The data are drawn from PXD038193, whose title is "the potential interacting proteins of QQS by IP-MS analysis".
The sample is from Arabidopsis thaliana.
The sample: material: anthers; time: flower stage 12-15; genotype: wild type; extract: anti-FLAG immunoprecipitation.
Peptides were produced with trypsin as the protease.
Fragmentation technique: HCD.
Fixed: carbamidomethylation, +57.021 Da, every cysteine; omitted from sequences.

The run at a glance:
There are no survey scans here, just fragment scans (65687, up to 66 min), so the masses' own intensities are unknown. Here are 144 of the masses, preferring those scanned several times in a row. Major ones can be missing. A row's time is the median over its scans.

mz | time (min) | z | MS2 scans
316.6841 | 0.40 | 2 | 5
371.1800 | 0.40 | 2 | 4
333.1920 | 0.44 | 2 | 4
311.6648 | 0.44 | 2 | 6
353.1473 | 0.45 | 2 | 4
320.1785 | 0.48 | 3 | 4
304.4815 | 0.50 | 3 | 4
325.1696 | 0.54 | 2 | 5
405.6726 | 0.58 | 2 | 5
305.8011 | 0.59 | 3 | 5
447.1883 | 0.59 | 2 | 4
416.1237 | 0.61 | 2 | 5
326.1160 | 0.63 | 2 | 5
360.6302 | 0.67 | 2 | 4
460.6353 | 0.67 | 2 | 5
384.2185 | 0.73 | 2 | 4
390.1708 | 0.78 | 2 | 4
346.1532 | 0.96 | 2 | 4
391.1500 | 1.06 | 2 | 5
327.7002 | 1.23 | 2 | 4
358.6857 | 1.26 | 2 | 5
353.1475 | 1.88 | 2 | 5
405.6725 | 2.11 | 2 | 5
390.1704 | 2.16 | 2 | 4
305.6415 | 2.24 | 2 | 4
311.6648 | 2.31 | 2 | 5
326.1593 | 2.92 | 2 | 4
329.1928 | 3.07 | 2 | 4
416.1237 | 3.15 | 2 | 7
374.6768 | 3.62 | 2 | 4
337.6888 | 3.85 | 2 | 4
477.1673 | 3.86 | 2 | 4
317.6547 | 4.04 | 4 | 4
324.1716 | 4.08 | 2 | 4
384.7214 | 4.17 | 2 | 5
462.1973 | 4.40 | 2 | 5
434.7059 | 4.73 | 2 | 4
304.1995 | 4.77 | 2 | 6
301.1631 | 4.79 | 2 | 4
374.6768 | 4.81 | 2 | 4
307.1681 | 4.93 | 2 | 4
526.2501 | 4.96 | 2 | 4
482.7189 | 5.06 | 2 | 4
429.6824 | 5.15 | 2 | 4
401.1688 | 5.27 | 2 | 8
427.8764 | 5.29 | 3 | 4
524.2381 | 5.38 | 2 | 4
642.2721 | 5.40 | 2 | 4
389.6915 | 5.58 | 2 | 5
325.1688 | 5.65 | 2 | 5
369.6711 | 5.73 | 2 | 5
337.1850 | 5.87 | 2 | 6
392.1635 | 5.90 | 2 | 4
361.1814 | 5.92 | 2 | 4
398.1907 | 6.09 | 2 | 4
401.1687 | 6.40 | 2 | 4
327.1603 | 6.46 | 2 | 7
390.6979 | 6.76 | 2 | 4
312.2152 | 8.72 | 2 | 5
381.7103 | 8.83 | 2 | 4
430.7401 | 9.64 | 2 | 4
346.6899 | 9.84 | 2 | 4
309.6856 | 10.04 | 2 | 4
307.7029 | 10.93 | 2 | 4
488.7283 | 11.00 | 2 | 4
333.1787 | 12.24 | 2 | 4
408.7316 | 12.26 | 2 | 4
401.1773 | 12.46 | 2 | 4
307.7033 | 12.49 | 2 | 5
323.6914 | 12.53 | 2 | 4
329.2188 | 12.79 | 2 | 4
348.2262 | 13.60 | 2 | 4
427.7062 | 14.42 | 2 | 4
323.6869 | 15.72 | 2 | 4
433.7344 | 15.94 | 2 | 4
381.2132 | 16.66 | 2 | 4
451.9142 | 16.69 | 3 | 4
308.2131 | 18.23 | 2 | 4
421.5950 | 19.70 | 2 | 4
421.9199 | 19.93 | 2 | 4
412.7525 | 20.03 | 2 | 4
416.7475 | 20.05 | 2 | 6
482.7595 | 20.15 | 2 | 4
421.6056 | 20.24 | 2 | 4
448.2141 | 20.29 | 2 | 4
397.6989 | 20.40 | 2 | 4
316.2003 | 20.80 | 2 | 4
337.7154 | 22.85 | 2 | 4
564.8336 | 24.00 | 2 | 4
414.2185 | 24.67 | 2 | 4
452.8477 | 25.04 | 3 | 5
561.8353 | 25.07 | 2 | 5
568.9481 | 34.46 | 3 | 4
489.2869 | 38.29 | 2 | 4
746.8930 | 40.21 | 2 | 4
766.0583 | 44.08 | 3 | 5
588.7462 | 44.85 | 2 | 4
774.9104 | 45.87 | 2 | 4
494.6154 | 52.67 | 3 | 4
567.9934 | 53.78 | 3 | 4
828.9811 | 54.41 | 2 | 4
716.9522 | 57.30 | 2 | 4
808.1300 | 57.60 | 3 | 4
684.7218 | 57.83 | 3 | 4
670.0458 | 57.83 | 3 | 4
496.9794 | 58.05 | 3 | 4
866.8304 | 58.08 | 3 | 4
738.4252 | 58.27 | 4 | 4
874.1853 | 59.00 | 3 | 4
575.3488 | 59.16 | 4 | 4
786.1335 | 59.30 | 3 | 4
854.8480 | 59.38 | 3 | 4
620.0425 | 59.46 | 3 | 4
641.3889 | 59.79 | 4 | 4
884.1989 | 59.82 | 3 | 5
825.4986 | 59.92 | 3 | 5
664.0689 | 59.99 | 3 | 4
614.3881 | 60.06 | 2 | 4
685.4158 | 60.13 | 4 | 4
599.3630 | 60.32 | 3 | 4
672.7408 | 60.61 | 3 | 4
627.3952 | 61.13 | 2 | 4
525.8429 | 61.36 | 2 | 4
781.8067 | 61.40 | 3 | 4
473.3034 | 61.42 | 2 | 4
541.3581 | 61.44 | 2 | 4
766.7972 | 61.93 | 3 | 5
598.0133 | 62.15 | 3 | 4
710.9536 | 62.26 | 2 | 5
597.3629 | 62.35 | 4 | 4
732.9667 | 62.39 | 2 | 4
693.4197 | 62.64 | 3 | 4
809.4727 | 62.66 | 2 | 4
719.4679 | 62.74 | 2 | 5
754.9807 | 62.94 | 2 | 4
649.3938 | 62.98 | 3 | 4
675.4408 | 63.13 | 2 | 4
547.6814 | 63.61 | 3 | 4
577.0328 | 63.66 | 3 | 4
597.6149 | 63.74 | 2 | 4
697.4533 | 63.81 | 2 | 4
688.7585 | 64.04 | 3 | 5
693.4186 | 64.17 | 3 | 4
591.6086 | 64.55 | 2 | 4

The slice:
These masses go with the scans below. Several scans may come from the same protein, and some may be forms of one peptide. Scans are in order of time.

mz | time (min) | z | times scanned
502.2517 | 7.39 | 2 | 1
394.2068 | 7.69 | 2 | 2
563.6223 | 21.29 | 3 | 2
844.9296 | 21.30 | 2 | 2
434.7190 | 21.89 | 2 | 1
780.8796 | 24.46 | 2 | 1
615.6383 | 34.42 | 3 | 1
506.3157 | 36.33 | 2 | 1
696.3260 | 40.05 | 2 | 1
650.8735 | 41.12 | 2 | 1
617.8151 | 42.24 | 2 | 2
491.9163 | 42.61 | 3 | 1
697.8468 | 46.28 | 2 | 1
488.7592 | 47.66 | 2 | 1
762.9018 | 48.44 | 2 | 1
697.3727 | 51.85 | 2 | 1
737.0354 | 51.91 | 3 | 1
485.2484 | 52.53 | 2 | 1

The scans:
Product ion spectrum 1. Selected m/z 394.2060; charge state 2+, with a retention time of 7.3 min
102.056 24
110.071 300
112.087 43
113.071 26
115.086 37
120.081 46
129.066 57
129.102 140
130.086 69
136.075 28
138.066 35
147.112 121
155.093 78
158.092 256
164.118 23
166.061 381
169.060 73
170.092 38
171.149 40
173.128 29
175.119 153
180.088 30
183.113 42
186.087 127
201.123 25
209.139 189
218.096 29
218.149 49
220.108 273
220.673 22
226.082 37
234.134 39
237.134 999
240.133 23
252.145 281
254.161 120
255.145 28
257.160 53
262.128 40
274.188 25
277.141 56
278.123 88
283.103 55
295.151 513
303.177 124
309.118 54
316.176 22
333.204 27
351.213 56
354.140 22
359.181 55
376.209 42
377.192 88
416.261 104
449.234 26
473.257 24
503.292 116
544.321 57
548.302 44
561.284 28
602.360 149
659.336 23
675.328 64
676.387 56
Labelled peaks:
| m/z | ion |
|---|---|
| 175.119 | y1 |
| 303.177 | y3 |
| 416.261 | y4 |
| 544.321 | y6 |
| 158.092 | y1-NH3 |
| 226.082 | b2-H2O |
| 283.103 | b3-H2O |
| 354.140 | b4-H2O |
| 102.056 | a1 |
| 112.087 | imm R-NH3 |
First choice: ENGALGAR (prob. 0.90)
Protein: Galactokinase (GAL1, Q9SEE5)

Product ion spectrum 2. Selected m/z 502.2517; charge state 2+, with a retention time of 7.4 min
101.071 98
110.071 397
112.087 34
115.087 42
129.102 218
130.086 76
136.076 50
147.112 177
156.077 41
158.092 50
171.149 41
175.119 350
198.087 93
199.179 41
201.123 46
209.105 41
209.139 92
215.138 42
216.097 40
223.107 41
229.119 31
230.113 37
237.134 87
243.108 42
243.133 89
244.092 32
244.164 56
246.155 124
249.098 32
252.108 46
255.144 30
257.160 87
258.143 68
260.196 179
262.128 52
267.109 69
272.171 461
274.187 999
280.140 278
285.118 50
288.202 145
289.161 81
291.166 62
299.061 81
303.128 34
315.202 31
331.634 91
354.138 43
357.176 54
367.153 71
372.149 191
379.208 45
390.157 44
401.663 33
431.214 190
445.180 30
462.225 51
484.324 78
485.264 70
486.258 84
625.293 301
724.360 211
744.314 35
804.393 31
Labelled peaks:
| m/z | ion |
|---|---|
| 175.119 | y1 |
| 246.155 | y2 |
| 462.225 | y4 |
| 625.293 | y5 |
| 724.360 | y6 |
| 431.214 | y7 2+ |
| 280.140 | b3 |
| 379.208 | b4 |
| 158.092 | y1-NH3 |
| 223.107 | y4-NH3 2+ |
| 262.128 | b3-H2O |
| 115.087 | a2 |
| 110.071 | imm H |
| 112.087 | imm R-NH3 |
| 136.076 | imm Y |
First choice: AAHVYSEAR (prob. 0.99)
Protein: Galactokinase (GAL1, Q9SEE5)

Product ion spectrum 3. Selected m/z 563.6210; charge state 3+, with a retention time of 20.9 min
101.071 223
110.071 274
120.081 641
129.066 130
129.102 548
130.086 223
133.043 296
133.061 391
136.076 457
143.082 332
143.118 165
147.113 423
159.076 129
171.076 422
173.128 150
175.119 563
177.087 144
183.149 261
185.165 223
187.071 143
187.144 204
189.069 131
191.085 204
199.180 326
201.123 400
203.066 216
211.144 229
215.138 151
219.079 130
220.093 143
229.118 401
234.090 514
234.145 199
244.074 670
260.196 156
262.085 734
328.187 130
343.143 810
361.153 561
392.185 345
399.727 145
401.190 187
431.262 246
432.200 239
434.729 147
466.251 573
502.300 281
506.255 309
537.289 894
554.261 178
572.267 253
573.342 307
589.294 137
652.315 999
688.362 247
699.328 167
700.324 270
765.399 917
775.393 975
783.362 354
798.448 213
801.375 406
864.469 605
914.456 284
Labelled peaks:
| m/z | ion |
|---|---|
| 147.113 | y1 |
| 260.196 | y2 |
| 431.262 | y4 |
| 502.300 | y5 |
| 688.362 | y7 |
| 775.393 | y8 |
| 572.267 | b6 |
| 700.324 | b7 |
| 801.375 | b8 |
| 401.190 | b8 2+ |
| 914.456 | b9 |
| 129.102 | y1-H2O |
| 130.086 | y1-NH3 |
| 554.261 | b6-H2O |
| 783.362 | b8-H2O |
| 392.185 | b8-H2O 2+ |
| 101.071 | imm Q |
First choice: KADEGAQTISDAAGNLK (prob. 0.99)
Protein: Uncharacterized protein At4g13230 (At4g13230, Q8LFD5)

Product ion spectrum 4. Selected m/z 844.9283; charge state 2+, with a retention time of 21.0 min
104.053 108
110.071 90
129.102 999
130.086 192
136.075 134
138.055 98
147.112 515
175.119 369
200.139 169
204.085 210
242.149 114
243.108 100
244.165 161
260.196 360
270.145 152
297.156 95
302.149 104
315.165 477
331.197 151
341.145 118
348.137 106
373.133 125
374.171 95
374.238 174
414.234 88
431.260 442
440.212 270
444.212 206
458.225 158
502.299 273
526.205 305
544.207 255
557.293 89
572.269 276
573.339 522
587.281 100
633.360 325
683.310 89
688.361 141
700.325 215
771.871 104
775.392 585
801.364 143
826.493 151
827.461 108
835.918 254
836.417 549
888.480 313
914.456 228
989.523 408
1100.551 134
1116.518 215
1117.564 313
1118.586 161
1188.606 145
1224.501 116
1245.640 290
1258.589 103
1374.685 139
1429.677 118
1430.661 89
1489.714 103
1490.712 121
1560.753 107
Same neutral mass as scan 3, at another charge and at about the same time. Recurring here: scan 3's b8, b9, y1, y2, y4, y5, y7 and y8.
Labelled peaks:
| m/z | ion |
|---|---|
| 147.112 | y1 |
| 260.196 | y2 |
| 374.238 | y3 |
| 431.260 | y4 |
| 502.299 | y5 |
| 573.339 | y6 |
| 688.361 | y7 |
| 775.392 | y8 |
| 888.480 | y9 |
| 989.523 | y10 |
| 1245.640 | y13 |
| 1374.685 | y14 |
| 1489.714 | y15 |
| 1560.753 | y16 |
| 200.139 | b2 |
| 315.165 | b3 |
| 444.212 | b4 |
| 572.269 | b6 |
| 700.325 | b7 |
| 801.364 | b8 |
| 914.456 | b9 |
| 1116.518 | b11 |
| 1258.589 | b13 |
| 771.871 | b16 2+ |
| 129.102 | y1-H2O |
| 130.086 | y1-NH3 |
| 414.234 | y4-NH3 |
| 1100.551 | y11-NH3 |
| 297.156 | b3-H2O |
| 835.918 | prec-H2O 2+ |
| 836.417 | prec-NH3 2+ |
| 243.108 | AGN internal |
| 373.133 | ADEG internal |
| 1490.712 | y15 isotope |
First choice: KADEGAQTISDAAGNLK (prob. 0.99)
Protein: Uncharacterized protein At4g13230 (At4g13230, Q8LFD5)

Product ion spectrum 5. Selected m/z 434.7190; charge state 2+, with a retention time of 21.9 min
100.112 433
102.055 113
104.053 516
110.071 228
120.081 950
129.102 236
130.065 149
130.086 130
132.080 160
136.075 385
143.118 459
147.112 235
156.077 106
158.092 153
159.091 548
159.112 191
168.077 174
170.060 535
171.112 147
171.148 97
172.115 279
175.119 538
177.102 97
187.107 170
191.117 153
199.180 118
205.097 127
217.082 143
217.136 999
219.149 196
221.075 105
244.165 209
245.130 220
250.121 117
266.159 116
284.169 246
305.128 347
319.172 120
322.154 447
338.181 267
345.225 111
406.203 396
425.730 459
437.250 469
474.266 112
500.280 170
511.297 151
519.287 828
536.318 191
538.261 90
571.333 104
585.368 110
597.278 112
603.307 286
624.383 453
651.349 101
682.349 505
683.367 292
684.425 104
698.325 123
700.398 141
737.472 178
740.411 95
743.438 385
Labelled peaks:
| m/z | ion |
|---|---|
| 175.119 | y1 |
| 319.172 | y3 |
| 406.203 | y4 |
| 519.287 | y5 |
| 682.349 | y6 |
| 158.092 | y1-NH3 |
| 322.154 | a2 |
| 136.075 | imm Y |
| 159.091 | imm W |
First choice: WYLSGSR (prob. 0.99)
Protein: Probable chalcone--flavanone isomerase 3 (CHI3, Q8VZW3)

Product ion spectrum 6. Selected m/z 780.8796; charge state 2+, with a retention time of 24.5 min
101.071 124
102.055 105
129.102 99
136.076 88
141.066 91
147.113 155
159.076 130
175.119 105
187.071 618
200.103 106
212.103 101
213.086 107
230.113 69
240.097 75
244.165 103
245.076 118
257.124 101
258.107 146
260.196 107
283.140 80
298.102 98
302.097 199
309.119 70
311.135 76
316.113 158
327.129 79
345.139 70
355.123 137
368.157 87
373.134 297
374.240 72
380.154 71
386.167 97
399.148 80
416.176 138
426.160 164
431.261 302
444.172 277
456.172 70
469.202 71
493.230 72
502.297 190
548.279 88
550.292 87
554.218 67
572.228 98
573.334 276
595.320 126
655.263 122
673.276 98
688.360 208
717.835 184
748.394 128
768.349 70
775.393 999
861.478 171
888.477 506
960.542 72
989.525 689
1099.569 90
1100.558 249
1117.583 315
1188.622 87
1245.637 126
Compared with scan 3, this peptide measures about 128.10 Da lighter. Recurring here: that scan's y1, y2, y4, y5, y7 and y8. Shifted by that mass: scan 3's b6 to 444.172 (b5 here), b7 to 572.228 (b6 here), b8 to 673.276 (b7 here).
Labelled peaks:
| m/z | ion |
|---|---|
| 147.113 | y1 |
| 260.196 | y2 |
| 374.240 | y3 |
| 431.261 | y4 |
| 502.297 | y5 |
| 573.334 | y6 |
| 688.360 | y7 |
| 775.393 | y8 |
| 888.477 | y9 |
| 989.525 | y10 |
| 1117.583 | y11 |
| 1188.622 | y12 |
| 1245.637 | y13 |
| 187.071 | b2 |
| 316.113 | b3 |
| 373.134 | b4 |
| 444.172 | b5 |
| 572.228 | b6 |
| 673.276 | b7 |
| 129.102 | y1-H2O |
| 1099.569 | y11-H2O |
| 1100.558 | y11-NH3 |
| 550.292 | y11-H2O 2+ |
| 298.102 | b3-H2O |
| 355.123 | b4-H2O |
| 426.160 | b5-H2O |
| 554.218 | b6-H2O |
| 655.263 | b7-H2O |
| 768.349 | b8-H2O |
| 159.076 | a2 |
| 345.139 | a4 |
| 416.176 | a5 |
| 200.103 | AQ internal |
| 212.103 | QT-H2O internal |
| 230.113 | QT internal |
| 240.097 | EGA-H2O internal |
| 245.076 | DE internal |
| 257.124 | GAQ internal |
| 258.107 | EGA internal |
| 302.097 | DEG internal |
| 386.167 | EGAQ internal |
| 101.071 | imm Q |
| 102.055 | imm E |
First choice: ADEGAQTISDAAGNLK (prob. 0.99)
Protein: Uncharacterized protein At4g13230 (At4g13230, Q8LFD5)

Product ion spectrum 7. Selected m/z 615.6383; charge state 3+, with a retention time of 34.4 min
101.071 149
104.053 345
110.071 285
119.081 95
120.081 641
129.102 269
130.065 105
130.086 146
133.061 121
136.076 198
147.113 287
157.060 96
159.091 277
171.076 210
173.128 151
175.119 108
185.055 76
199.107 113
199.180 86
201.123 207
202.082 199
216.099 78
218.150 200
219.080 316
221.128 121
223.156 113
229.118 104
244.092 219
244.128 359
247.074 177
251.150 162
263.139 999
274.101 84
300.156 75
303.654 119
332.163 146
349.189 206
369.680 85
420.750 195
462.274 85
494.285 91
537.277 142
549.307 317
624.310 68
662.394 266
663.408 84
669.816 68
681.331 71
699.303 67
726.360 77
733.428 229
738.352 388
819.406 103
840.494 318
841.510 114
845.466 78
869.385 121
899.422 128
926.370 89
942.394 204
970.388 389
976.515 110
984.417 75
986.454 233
Labelled peaks:
| m/z | ion |
|---|---|
| 147.113 | y1 |
| 218.150 | y2 |
| 349.189 | y3 |
| 462.274 | y4 |
| 549.307 | y5 |
| 662.394 | y6 |
| 733.428 | y7 |
| 976.515 | y9 |
| 251.150 | b2 |
| 537.277 | b5 |
| 624.310 | b6 |
| 681.331 | b7 |
| 738.352 | b8 |
| 369.680 | b8 2+ |
| 869.385 | b9 |
| 984.417 | b10 |
| 129.102 | y1-H2O |
| 130.086 | y1-NH3 |
| 201.123 | y2-NH3 |
| 332.163 | y3-NH3 |
| 303.654 | b6-H2O 2+ |
| 223.156 | a2 |
| 202.082 | SGG internal |
| 101.071 | imm Q |
| 104.053 | imm M |
| 110.071 | imm H |
First choice: HIGTQSGGMDQAISIMAK (prob. 0.99)
Protein: Galactokinase (GAL1, Q9SEE5)

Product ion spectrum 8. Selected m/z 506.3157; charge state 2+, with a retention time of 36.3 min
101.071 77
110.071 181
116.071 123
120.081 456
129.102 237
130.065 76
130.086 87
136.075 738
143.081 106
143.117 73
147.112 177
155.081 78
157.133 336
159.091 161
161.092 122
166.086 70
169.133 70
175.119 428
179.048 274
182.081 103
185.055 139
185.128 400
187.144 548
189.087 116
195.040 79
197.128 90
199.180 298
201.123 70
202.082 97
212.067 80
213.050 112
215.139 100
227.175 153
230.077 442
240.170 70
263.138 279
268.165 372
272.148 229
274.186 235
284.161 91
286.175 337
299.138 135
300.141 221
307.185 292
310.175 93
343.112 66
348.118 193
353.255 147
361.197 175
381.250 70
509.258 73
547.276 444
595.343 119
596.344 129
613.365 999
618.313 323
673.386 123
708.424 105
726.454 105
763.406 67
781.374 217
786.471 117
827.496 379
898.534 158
Labelled peaks:
| m/z | ion |
|---|---|
| 175.119 | y1 |
| 274.186 | y2 |
| 613.365 | y5 |
| 307.185 | y5 2+ |
| 726.454 | y6 |
| 827.496 | y7 |
| 898.534 | y8 |
| 185.128 | b2 |
| 286.175 | b3 |
| 596.344 | y5-NH3 |
| 268.165 | b3-H2O |
| 381.250 | b4-H2O |
| 157.133 | a2 |
First choice: IATLPLEVR (prob. 0.99)
Protein: ATP-citrate synthase alpha chain protein 3 (ACLA-3, O80526)

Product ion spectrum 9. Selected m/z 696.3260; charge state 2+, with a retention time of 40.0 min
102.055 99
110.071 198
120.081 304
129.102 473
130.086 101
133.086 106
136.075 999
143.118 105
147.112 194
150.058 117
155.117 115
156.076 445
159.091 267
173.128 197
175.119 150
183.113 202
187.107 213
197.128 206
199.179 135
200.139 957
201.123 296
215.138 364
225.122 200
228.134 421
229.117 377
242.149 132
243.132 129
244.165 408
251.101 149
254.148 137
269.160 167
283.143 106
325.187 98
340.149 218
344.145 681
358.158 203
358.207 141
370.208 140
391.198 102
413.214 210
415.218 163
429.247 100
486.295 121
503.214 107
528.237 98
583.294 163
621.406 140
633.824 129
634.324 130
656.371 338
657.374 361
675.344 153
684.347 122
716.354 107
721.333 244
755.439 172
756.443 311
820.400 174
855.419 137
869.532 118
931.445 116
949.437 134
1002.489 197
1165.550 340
Labelled peaks:
| m/z | ion |
|---|---|
| 156.076 | y1 |
| 269.160 | y2 |
| 370.208 | y3 |
| 721.333 | y6 |
| 820.400 | y7 |
| 949.437 | y8 |
| 229.117 | b2 |
| 344.145 | b3 |
| 201.123 | a2 |
| 102.055 | imm E |
| 110.071 | imm H |
| 136.075 | imm Y |
First choice: LDDVEVGMYTLH (prob. 0.99)
Protein: Cyclase-like protein 3 (CYCLASE3, Q94LA9)

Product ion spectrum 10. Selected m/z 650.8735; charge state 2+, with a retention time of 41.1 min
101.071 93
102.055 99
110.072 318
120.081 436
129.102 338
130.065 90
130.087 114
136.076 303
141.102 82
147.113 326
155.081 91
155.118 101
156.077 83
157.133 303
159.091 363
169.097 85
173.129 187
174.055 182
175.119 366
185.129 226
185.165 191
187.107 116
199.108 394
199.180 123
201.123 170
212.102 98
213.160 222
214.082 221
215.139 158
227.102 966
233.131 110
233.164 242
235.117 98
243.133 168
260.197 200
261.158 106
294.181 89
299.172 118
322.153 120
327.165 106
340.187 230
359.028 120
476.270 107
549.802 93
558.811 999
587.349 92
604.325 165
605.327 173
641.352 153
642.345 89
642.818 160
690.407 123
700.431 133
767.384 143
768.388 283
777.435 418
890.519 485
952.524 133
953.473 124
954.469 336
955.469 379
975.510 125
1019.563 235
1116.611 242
Labelled peaks:
| m/z | ion |
|---|---|
| 147.113 | y1 |
| 260.197 | y2 |
| 476.270 | y4 |
| 690.407 | y6 |
| 777.435 | y7 |
| 890.519 | y8 |
| 1019.563 | y9 |
| 1116.611 | y10 |
| 558.811 | y10 2+ |
| 185.129 | b2 |
| 129.102 | y1-H2O |
| 130.087 | y1-NH3 |
| 549.802 | y10-H2O 2+ |
| 157.133 | a2 |
| 340.187 | PEI internal |
| 641.352 | PEISTL internal |
| 102.055 | imm E |
First choice: IAPEISTLSELK (prob. 0.99)
Protein: Receptor-like kinase TMK4 (TMK4, Q9LK43)

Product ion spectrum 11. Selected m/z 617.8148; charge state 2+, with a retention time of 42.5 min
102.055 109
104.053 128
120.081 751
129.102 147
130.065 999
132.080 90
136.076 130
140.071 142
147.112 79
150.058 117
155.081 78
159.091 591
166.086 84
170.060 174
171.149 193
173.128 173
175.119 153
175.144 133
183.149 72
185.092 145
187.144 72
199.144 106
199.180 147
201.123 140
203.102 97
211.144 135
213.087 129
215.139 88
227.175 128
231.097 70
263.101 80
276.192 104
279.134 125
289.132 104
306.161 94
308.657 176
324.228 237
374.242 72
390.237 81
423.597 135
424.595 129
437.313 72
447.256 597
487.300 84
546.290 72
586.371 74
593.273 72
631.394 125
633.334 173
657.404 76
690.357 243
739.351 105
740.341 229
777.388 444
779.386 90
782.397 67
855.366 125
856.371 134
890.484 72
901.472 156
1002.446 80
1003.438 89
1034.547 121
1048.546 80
Labelled peaks:
| m/z | ion |
|---|---|
| 175.119 | y1 |
| 487.300 | y5 |
| 586.371 | y6 |
| 657.404 | y7 |
| 901.472 | y9 |
| 1048.546 | y10 |
| 306.161 | a2 |
| 102.055 | imm E |
| 120.081 | imm F |
| 159.091 | imm W |
First choice: WFDEAVAAGLR (prob. 0.99)
Protein: Pyridoxine/pyridoxamine 5'-phosphate oxidase 1, chloroplastic (PPOX1, Q9LTX3)

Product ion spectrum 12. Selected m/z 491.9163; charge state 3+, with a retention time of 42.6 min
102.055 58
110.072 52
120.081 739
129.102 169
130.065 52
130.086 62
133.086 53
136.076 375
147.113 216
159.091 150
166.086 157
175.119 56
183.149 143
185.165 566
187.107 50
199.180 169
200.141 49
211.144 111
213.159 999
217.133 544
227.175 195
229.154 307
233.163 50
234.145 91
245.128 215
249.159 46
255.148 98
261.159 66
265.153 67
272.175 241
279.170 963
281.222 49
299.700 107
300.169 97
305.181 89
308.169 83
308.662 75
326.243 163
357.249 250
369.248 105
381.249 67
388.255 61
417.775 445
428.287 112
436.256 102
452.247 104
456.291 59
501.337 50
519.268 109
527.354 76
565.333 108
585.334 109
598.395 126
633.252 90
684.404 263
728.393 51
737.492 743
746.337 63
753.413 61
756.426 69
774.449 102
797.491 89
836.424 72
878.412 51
Labelled peaks:
| m/z | ion |
|---|---|
| 147.113 | y1 |
| 234.145 | y2 |
| 305.181 | y3 |
| 452.247 | y4 |
| 565.333 | y5 |
| 728.393 | y6 |
| 633.252 | b5 |
| 746.337 | b6 |
| 129.102 | y1-H2O |
| 130.086 | y1-NH3 |
| 102.055 | imm E |
| 120.081 | imm F |
| 136.076 | imm Y |
First choice: KEDMELYLFASK (prob. 0.95)
Protein: Galactokinase (GAL1, Q9SEE5)

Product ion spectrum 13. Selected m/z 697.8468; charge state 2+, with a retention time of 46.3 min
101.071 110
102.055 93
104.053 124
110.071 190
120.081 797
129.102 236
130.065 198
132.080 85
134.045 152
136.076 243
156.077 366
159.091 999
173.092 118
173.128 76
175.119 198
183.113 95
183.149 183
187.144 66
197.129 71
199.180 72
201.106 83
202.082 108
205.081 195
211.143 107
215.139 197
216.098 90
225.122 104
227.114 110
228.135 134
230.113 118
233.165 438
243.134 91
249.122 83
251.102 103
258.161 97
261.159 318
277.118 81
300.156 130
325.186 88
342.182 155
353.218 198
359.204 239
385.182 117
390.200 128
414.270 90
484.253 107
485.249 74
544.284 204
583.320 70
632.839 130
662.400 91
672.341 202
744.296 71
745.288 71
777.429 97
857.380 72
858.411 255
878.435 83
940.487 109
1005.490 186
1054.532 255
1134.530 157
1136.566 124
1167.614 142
Labelled peaks:
| m/z | ion |
|---|---|
| 175.119 | y1 |
| 359.204 | y3 |
| 544.284 | y5 |
| 672.341 | y6 |
| 858.411 | y7 |
| 1005.490 | y8 |
| 1134.530 | y9 |
| 261.159 | b2 |
| 390.200 | b3 |
| 233.165 | a2 |
| 249.122 | FE-CO internal |
| 277.118 | FE internal |
| 101.071 | imm Q |
| 102.055 | imm E |
| 120.081 | imm F |
| 159.091 | imm W |
First choice: LFEFWQGQPSR (prob. 0.99)
Protein: Pyridoxine/pyridoxamine 5'-phosphate oxidase 1, chloroplastic (PPOX1, Q9LTX3)

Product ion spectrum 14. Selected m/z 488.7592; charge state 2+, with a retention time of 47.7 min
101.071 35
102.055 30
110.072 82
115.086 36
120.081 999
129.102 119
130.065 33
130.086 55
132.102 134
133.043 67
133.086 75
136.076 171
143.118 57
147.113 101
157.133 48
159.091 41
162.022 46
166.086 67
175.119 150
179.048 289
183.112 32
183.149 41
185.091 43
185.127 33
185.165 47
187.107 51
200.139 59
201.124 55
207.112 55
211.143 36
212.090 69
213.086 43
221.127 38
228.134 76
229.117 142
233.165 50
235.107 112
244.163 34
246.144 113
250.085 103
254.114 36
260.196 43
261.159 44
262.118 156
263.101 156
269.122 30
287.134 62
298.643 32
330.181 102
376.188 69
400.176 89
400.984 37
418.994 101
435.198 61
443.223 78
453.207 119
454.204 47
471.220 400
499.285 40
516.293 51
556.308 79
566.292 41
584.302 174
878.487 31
Labelled peaks:
| m/z | ion |
|---|---|
| 132.102 | y1 |
| 246.144 | y2 |
| 185.091 | b2 |
| 400.176 | b5 |
| 471.220 | b6 |
| 584.302 | b7 |
| 228.134 | y2-H2O |
| 229.117 | y2-NH3 |
| 376.188 | y3-NH3 |
| 254.114 | b3-H2O |
| 453.207 | b6-H2O |
| 566.292 | b7-H2O |
| 443.223 | a6 |
| 556.308 | a7 |
| 287.134 | SGAA internal |
| 120.081 | imm F |
First choice: PSSGAAIFNL (prob. 0.99)
Protein: Galactokinase (GAL1, Q9SEE5)

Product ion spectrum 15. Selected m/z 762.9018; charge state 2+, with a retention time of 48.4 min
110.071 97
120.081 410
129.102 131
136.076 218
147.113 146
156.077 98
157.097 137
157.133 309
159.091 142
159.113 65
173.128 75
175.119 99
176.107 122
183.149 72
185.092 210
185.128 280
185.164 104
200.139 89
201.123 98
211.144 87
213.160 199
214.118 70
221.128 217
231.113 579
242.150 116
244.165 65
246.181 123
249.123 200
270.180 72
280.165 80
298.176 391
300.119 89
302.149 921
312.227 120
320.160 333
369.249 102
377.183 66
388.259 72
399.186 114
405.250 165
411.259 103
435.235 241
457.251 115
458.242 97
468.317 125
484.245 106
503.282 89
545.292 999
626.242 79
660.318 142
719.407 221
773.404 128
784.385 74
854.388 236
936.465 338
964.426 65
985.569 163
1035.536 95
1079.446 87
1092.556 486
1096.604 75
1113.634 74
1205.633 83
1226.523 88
Labelled peaks:
| m/z | ion |
|---|---|
| 147.113 | y1 |
| 246.181 | y2 |
| 545.292 | y5 |
| 660.318 | y6 |
| 773.404 | y7 |
| 936.465 | y8 |
| 1035.536 | y9 |
| 1092.556 | y10 |
| 1205.633 | y11 |
| 249.123 | b2 |
| 320.160 | b3 |
| 129.102 | y1-H2O |
| 231.113 | b2-H2O |
| 302.149 | b3-H2O |
| 221.128 | a2 |
| 157.097 | GV internal |
| 157.133 | AI-CO internal |
| 185.128 | AI internal |
| 242.150 | AIG internal |
| 270.180 | IGV internal |
| 300.119 | DPS internal |
| 399.186 | PSDV internal |
| 120.081 | imm F |
| 136.076 | imm Y |
First choice: FTAIGVYLDPSDVK (prob. 0.99)
Protein: Probable chalcone--flavanone isomerase 3 (CHI3, Q8VZW3)
Further peaks fit a co-eluting peptide: SPLLQGQALLDLQK (2+), giving b2 185.092, b3 298.176, b4 411.259, y4 503.282, y9 985.569

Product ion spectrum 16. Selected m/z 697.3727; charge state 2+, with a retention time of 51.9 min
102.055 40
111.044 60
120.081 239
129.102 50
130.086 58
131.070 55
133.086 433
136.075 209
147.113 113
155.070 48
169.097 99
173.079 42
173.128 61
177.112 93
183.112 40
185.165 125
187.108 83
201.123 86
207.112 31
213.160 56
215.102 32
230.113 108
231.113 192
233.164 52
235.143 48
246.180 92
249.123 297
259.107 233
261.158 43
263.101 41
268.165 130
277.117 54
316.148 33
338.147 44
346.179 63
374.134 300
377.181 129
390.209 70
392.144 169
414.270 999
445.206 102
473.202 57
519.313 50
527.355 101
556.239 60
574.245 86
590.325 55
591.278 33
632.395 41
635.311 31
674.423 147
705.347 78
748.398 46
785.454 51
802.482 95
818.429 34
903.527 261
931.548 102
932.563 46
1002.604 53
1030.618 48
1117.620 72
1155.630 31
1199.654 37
Labelled peaks:
| m/z | ion |
|---|---|
| 147.113 | y1 |
| 246.180 | y2 |
| 414.270 | y4 |
| 527.355 | y5 |
| 674.423 | y6 |
| 802.482 | y7 |
| 903.527 | y8 |
| 1002.604 | y9 |
| 1117.620 | y10 |
| 277.117 | b2 |
| 392.144 | b3 |
| 129.102 | y1-H2O |
| 130.086 | y1-NH3 |
| 785.454 | y7-NH3 |
| 259.107 | b2-H2O |
| 374.134 | b3-H2O |
| 473.202 | b4-H2O |
| 574.245 | b5-H2O |
| 102.055 | a1 |
| 249.123 | a2 |
| 169.097 | PA internal |
| 173.128 | VT-CO internal |
| 183.112 | VT-H2O internal |
| 187.108 | DV-CO internal |
| 201.123 | VT internal |
| 215.102 | DV internal |
| 230.113 | TQ internal |
| 233.164 | FI-CO internal |
| 261.158 | FI internal |
| 263.101 | FD internal |
| 268.165 | PAV internal |
| 316.148 | DVT internal |
| 377.181 | TQF internal |
| 120.081 | imm F |
First choice: EFDVTQFIPAVK (prob. 0.99)
Protein: Galactokinase (GAL1, Q9SEE5)
Further peaks fit a co-eluting peptide: EHAPSIIFMDEIDSIGSAR (3+), giving b3 338.147, y4 390.209, y6 590.325, b6 635.311, y7 705.347, b7 748.398, y8 818.429

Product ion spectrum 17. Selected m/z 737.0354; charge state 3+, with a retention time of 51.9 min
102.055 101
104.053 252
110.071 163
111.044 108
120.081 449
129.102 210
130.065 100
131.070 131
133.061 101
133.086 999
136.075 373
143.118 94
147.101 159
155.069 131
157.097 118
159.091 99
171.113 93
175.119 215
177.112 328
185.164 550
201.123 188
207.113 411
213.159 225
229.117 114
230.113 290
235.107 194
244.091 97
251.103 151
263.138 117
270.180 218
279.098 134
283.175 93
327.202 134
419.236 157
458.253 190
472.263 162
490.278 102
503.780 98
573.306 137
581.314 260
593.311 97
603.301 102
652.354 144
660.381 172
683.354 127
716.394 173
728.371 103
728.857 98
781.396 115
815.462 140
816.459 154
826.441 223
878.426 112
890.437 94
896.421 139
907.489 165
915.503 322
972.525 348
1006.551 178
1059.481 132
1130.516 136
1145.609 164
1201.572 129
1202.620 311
Labelled peaks:
| m/z | ion |
|---|---|
| 175.119 | y1 |
| 207.113 | y3 2+ |
| 581.314 | y5 |
| 652.354 | y6 |
| 781.396 | y7 |
| 896.421 | y8 |
| 1059.481 | y9 |
| 1130.516 | y10 |
| 1201.572 | y11 |
| 213.159 | b2 |
| 270.180 | b3 |
| 878.426 | y8-H2O |
| 185.164 | a2 |
| 102.055 | imm E |
| 110.071 | imm H |
| 120.081 | imm F |
| 136.075 | imm Y |
First choice: LVGLDYLSFAAYDEAPATHR (prob. 0.99)
Protein: Cyclase-like protein 3 (CYCLASE3, Q94LA9)

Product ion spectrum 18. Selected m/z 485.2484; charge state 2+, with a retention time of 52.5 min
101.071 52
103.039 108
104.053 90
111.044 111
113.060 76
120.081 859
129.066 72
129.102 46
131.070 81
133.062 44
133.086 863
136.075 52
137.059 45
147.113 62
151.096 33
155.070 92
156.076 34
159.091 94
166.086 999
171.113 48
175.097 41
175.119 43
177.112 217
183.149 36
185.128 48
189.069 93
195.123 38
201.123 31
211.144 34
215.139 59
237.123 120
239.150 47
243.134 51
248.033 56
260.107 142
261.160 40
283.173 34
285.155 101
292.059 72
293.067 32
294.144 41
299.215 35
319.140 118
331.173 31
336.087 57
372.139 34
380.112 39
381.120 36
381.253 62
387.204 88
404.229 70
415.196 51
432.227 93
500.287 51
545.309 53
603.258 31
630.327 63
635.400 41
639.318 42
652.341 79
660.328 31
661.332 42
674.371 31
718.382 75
Labelled peaks:
| m/z | ion |
|---|---|
| 166.086 | y1 |
| 237.123 | y2 |
| 294.144 | y3 |
| 171.113 | b2 |
| 285.155 | b3 |
| 432.227 | b4 |
| 545.309 | b5 |
| 415.196 | b4-NH3 |
| 404.229 | a4 |
| 260.107 | MGA internal |
| 319.140 | GNF internal |
| 104.053 | imm M |
| 120.081 | imm F |
First choice: IGNFIMGAF (prob. 0.99)
Protein: ATP-citrate synthase alpha chain protein 3 (ACLA-3, O80526)

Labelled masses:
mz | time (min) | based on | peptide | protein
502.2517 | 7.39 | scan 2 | AAHVYSEAR | GAL1
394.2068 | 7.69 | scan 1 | ENGALGAR | GAL1
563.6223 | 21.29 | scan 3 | KADEGAQTISDAAGNLK | At4g13230
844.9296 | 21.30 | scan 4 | KADEGAQTISDAAGNLK | At4g13230
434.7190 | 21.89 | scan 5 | WYLSGSR | CHI3
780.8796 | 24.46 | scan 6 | ADEGAQTISDAAGNLK | At4g13230
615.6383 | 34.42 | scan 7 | HIGTQSGGMDQAISIMAK | GAL1
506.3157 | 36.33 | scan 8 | IATLPLEVR | ACLA-3
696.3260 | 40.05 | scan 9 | LDDVEVGMYTLH | CYCLASE3
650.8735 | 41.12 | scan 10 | IAPEISTLSELK | TMK4
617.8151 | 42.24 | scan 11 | WFDEAVAAGLR | PPOX1
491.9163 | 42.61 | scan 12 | KEDMELYLFASK | GAL1
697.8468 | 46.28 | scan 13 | LFEFWQGQPSR | PPOX1
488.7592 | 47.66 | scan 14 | PSSGAAIFNL | GAL1
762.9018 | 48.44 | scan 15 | FTAIGVYLDPSDVK | CHI3
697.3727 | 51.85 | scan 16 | EFDVTQFIPAVK | GAL1
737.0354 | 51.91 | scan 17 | LVGLDYLSFAAYDEAPATHR | CYCLASE3
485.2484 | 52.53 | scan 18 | IGNFIMGAF | ACLA-3

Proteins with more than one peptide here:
- Scans 1, 2, 7, 12, 14 and 16: 6 peptides of Galactokinase (GAL1, Q9SEE5). These scans cover residues 201-218, 365-373, 426-433, 449-460 and 475-496 of its 496 residues.
- Scans 3, 4 and 6: 2 peptides of Uncharacterized protein At4g13230 (At4g13230, Q8LFD5). These scans cover residues 51-67 of its 120 residues.
- Scans 5 and 15: 2 peptides of Probable chalcone--flavanone isomerase 3 (CHI3, Q8VZW3). These scans cover residues 42-55 and 184-190 of its 209 residues.
- Scans 8 and 18: 2 peptides of ATP-citrate synthase alpha chain protein 3 (ACLA-3, O80526). These scans cover residues 167-175 and 178-186 of its 424 residues.
- Scans 9 and 17: 2 peptides of Cyclase-like protein 3 (CYCLASE3, Q94LA9). These scans cover residues 205-224 and 240-251 of its 271 residues.
- Scans 11 and 13: 2 peptides of Pyridoxine/pyridoxamine 5'-phosphate oxidase 1, chloroplastic (PPOX1, Q9LTX3). These scans cover residues 345-355 and 495-505 of its 530 residues.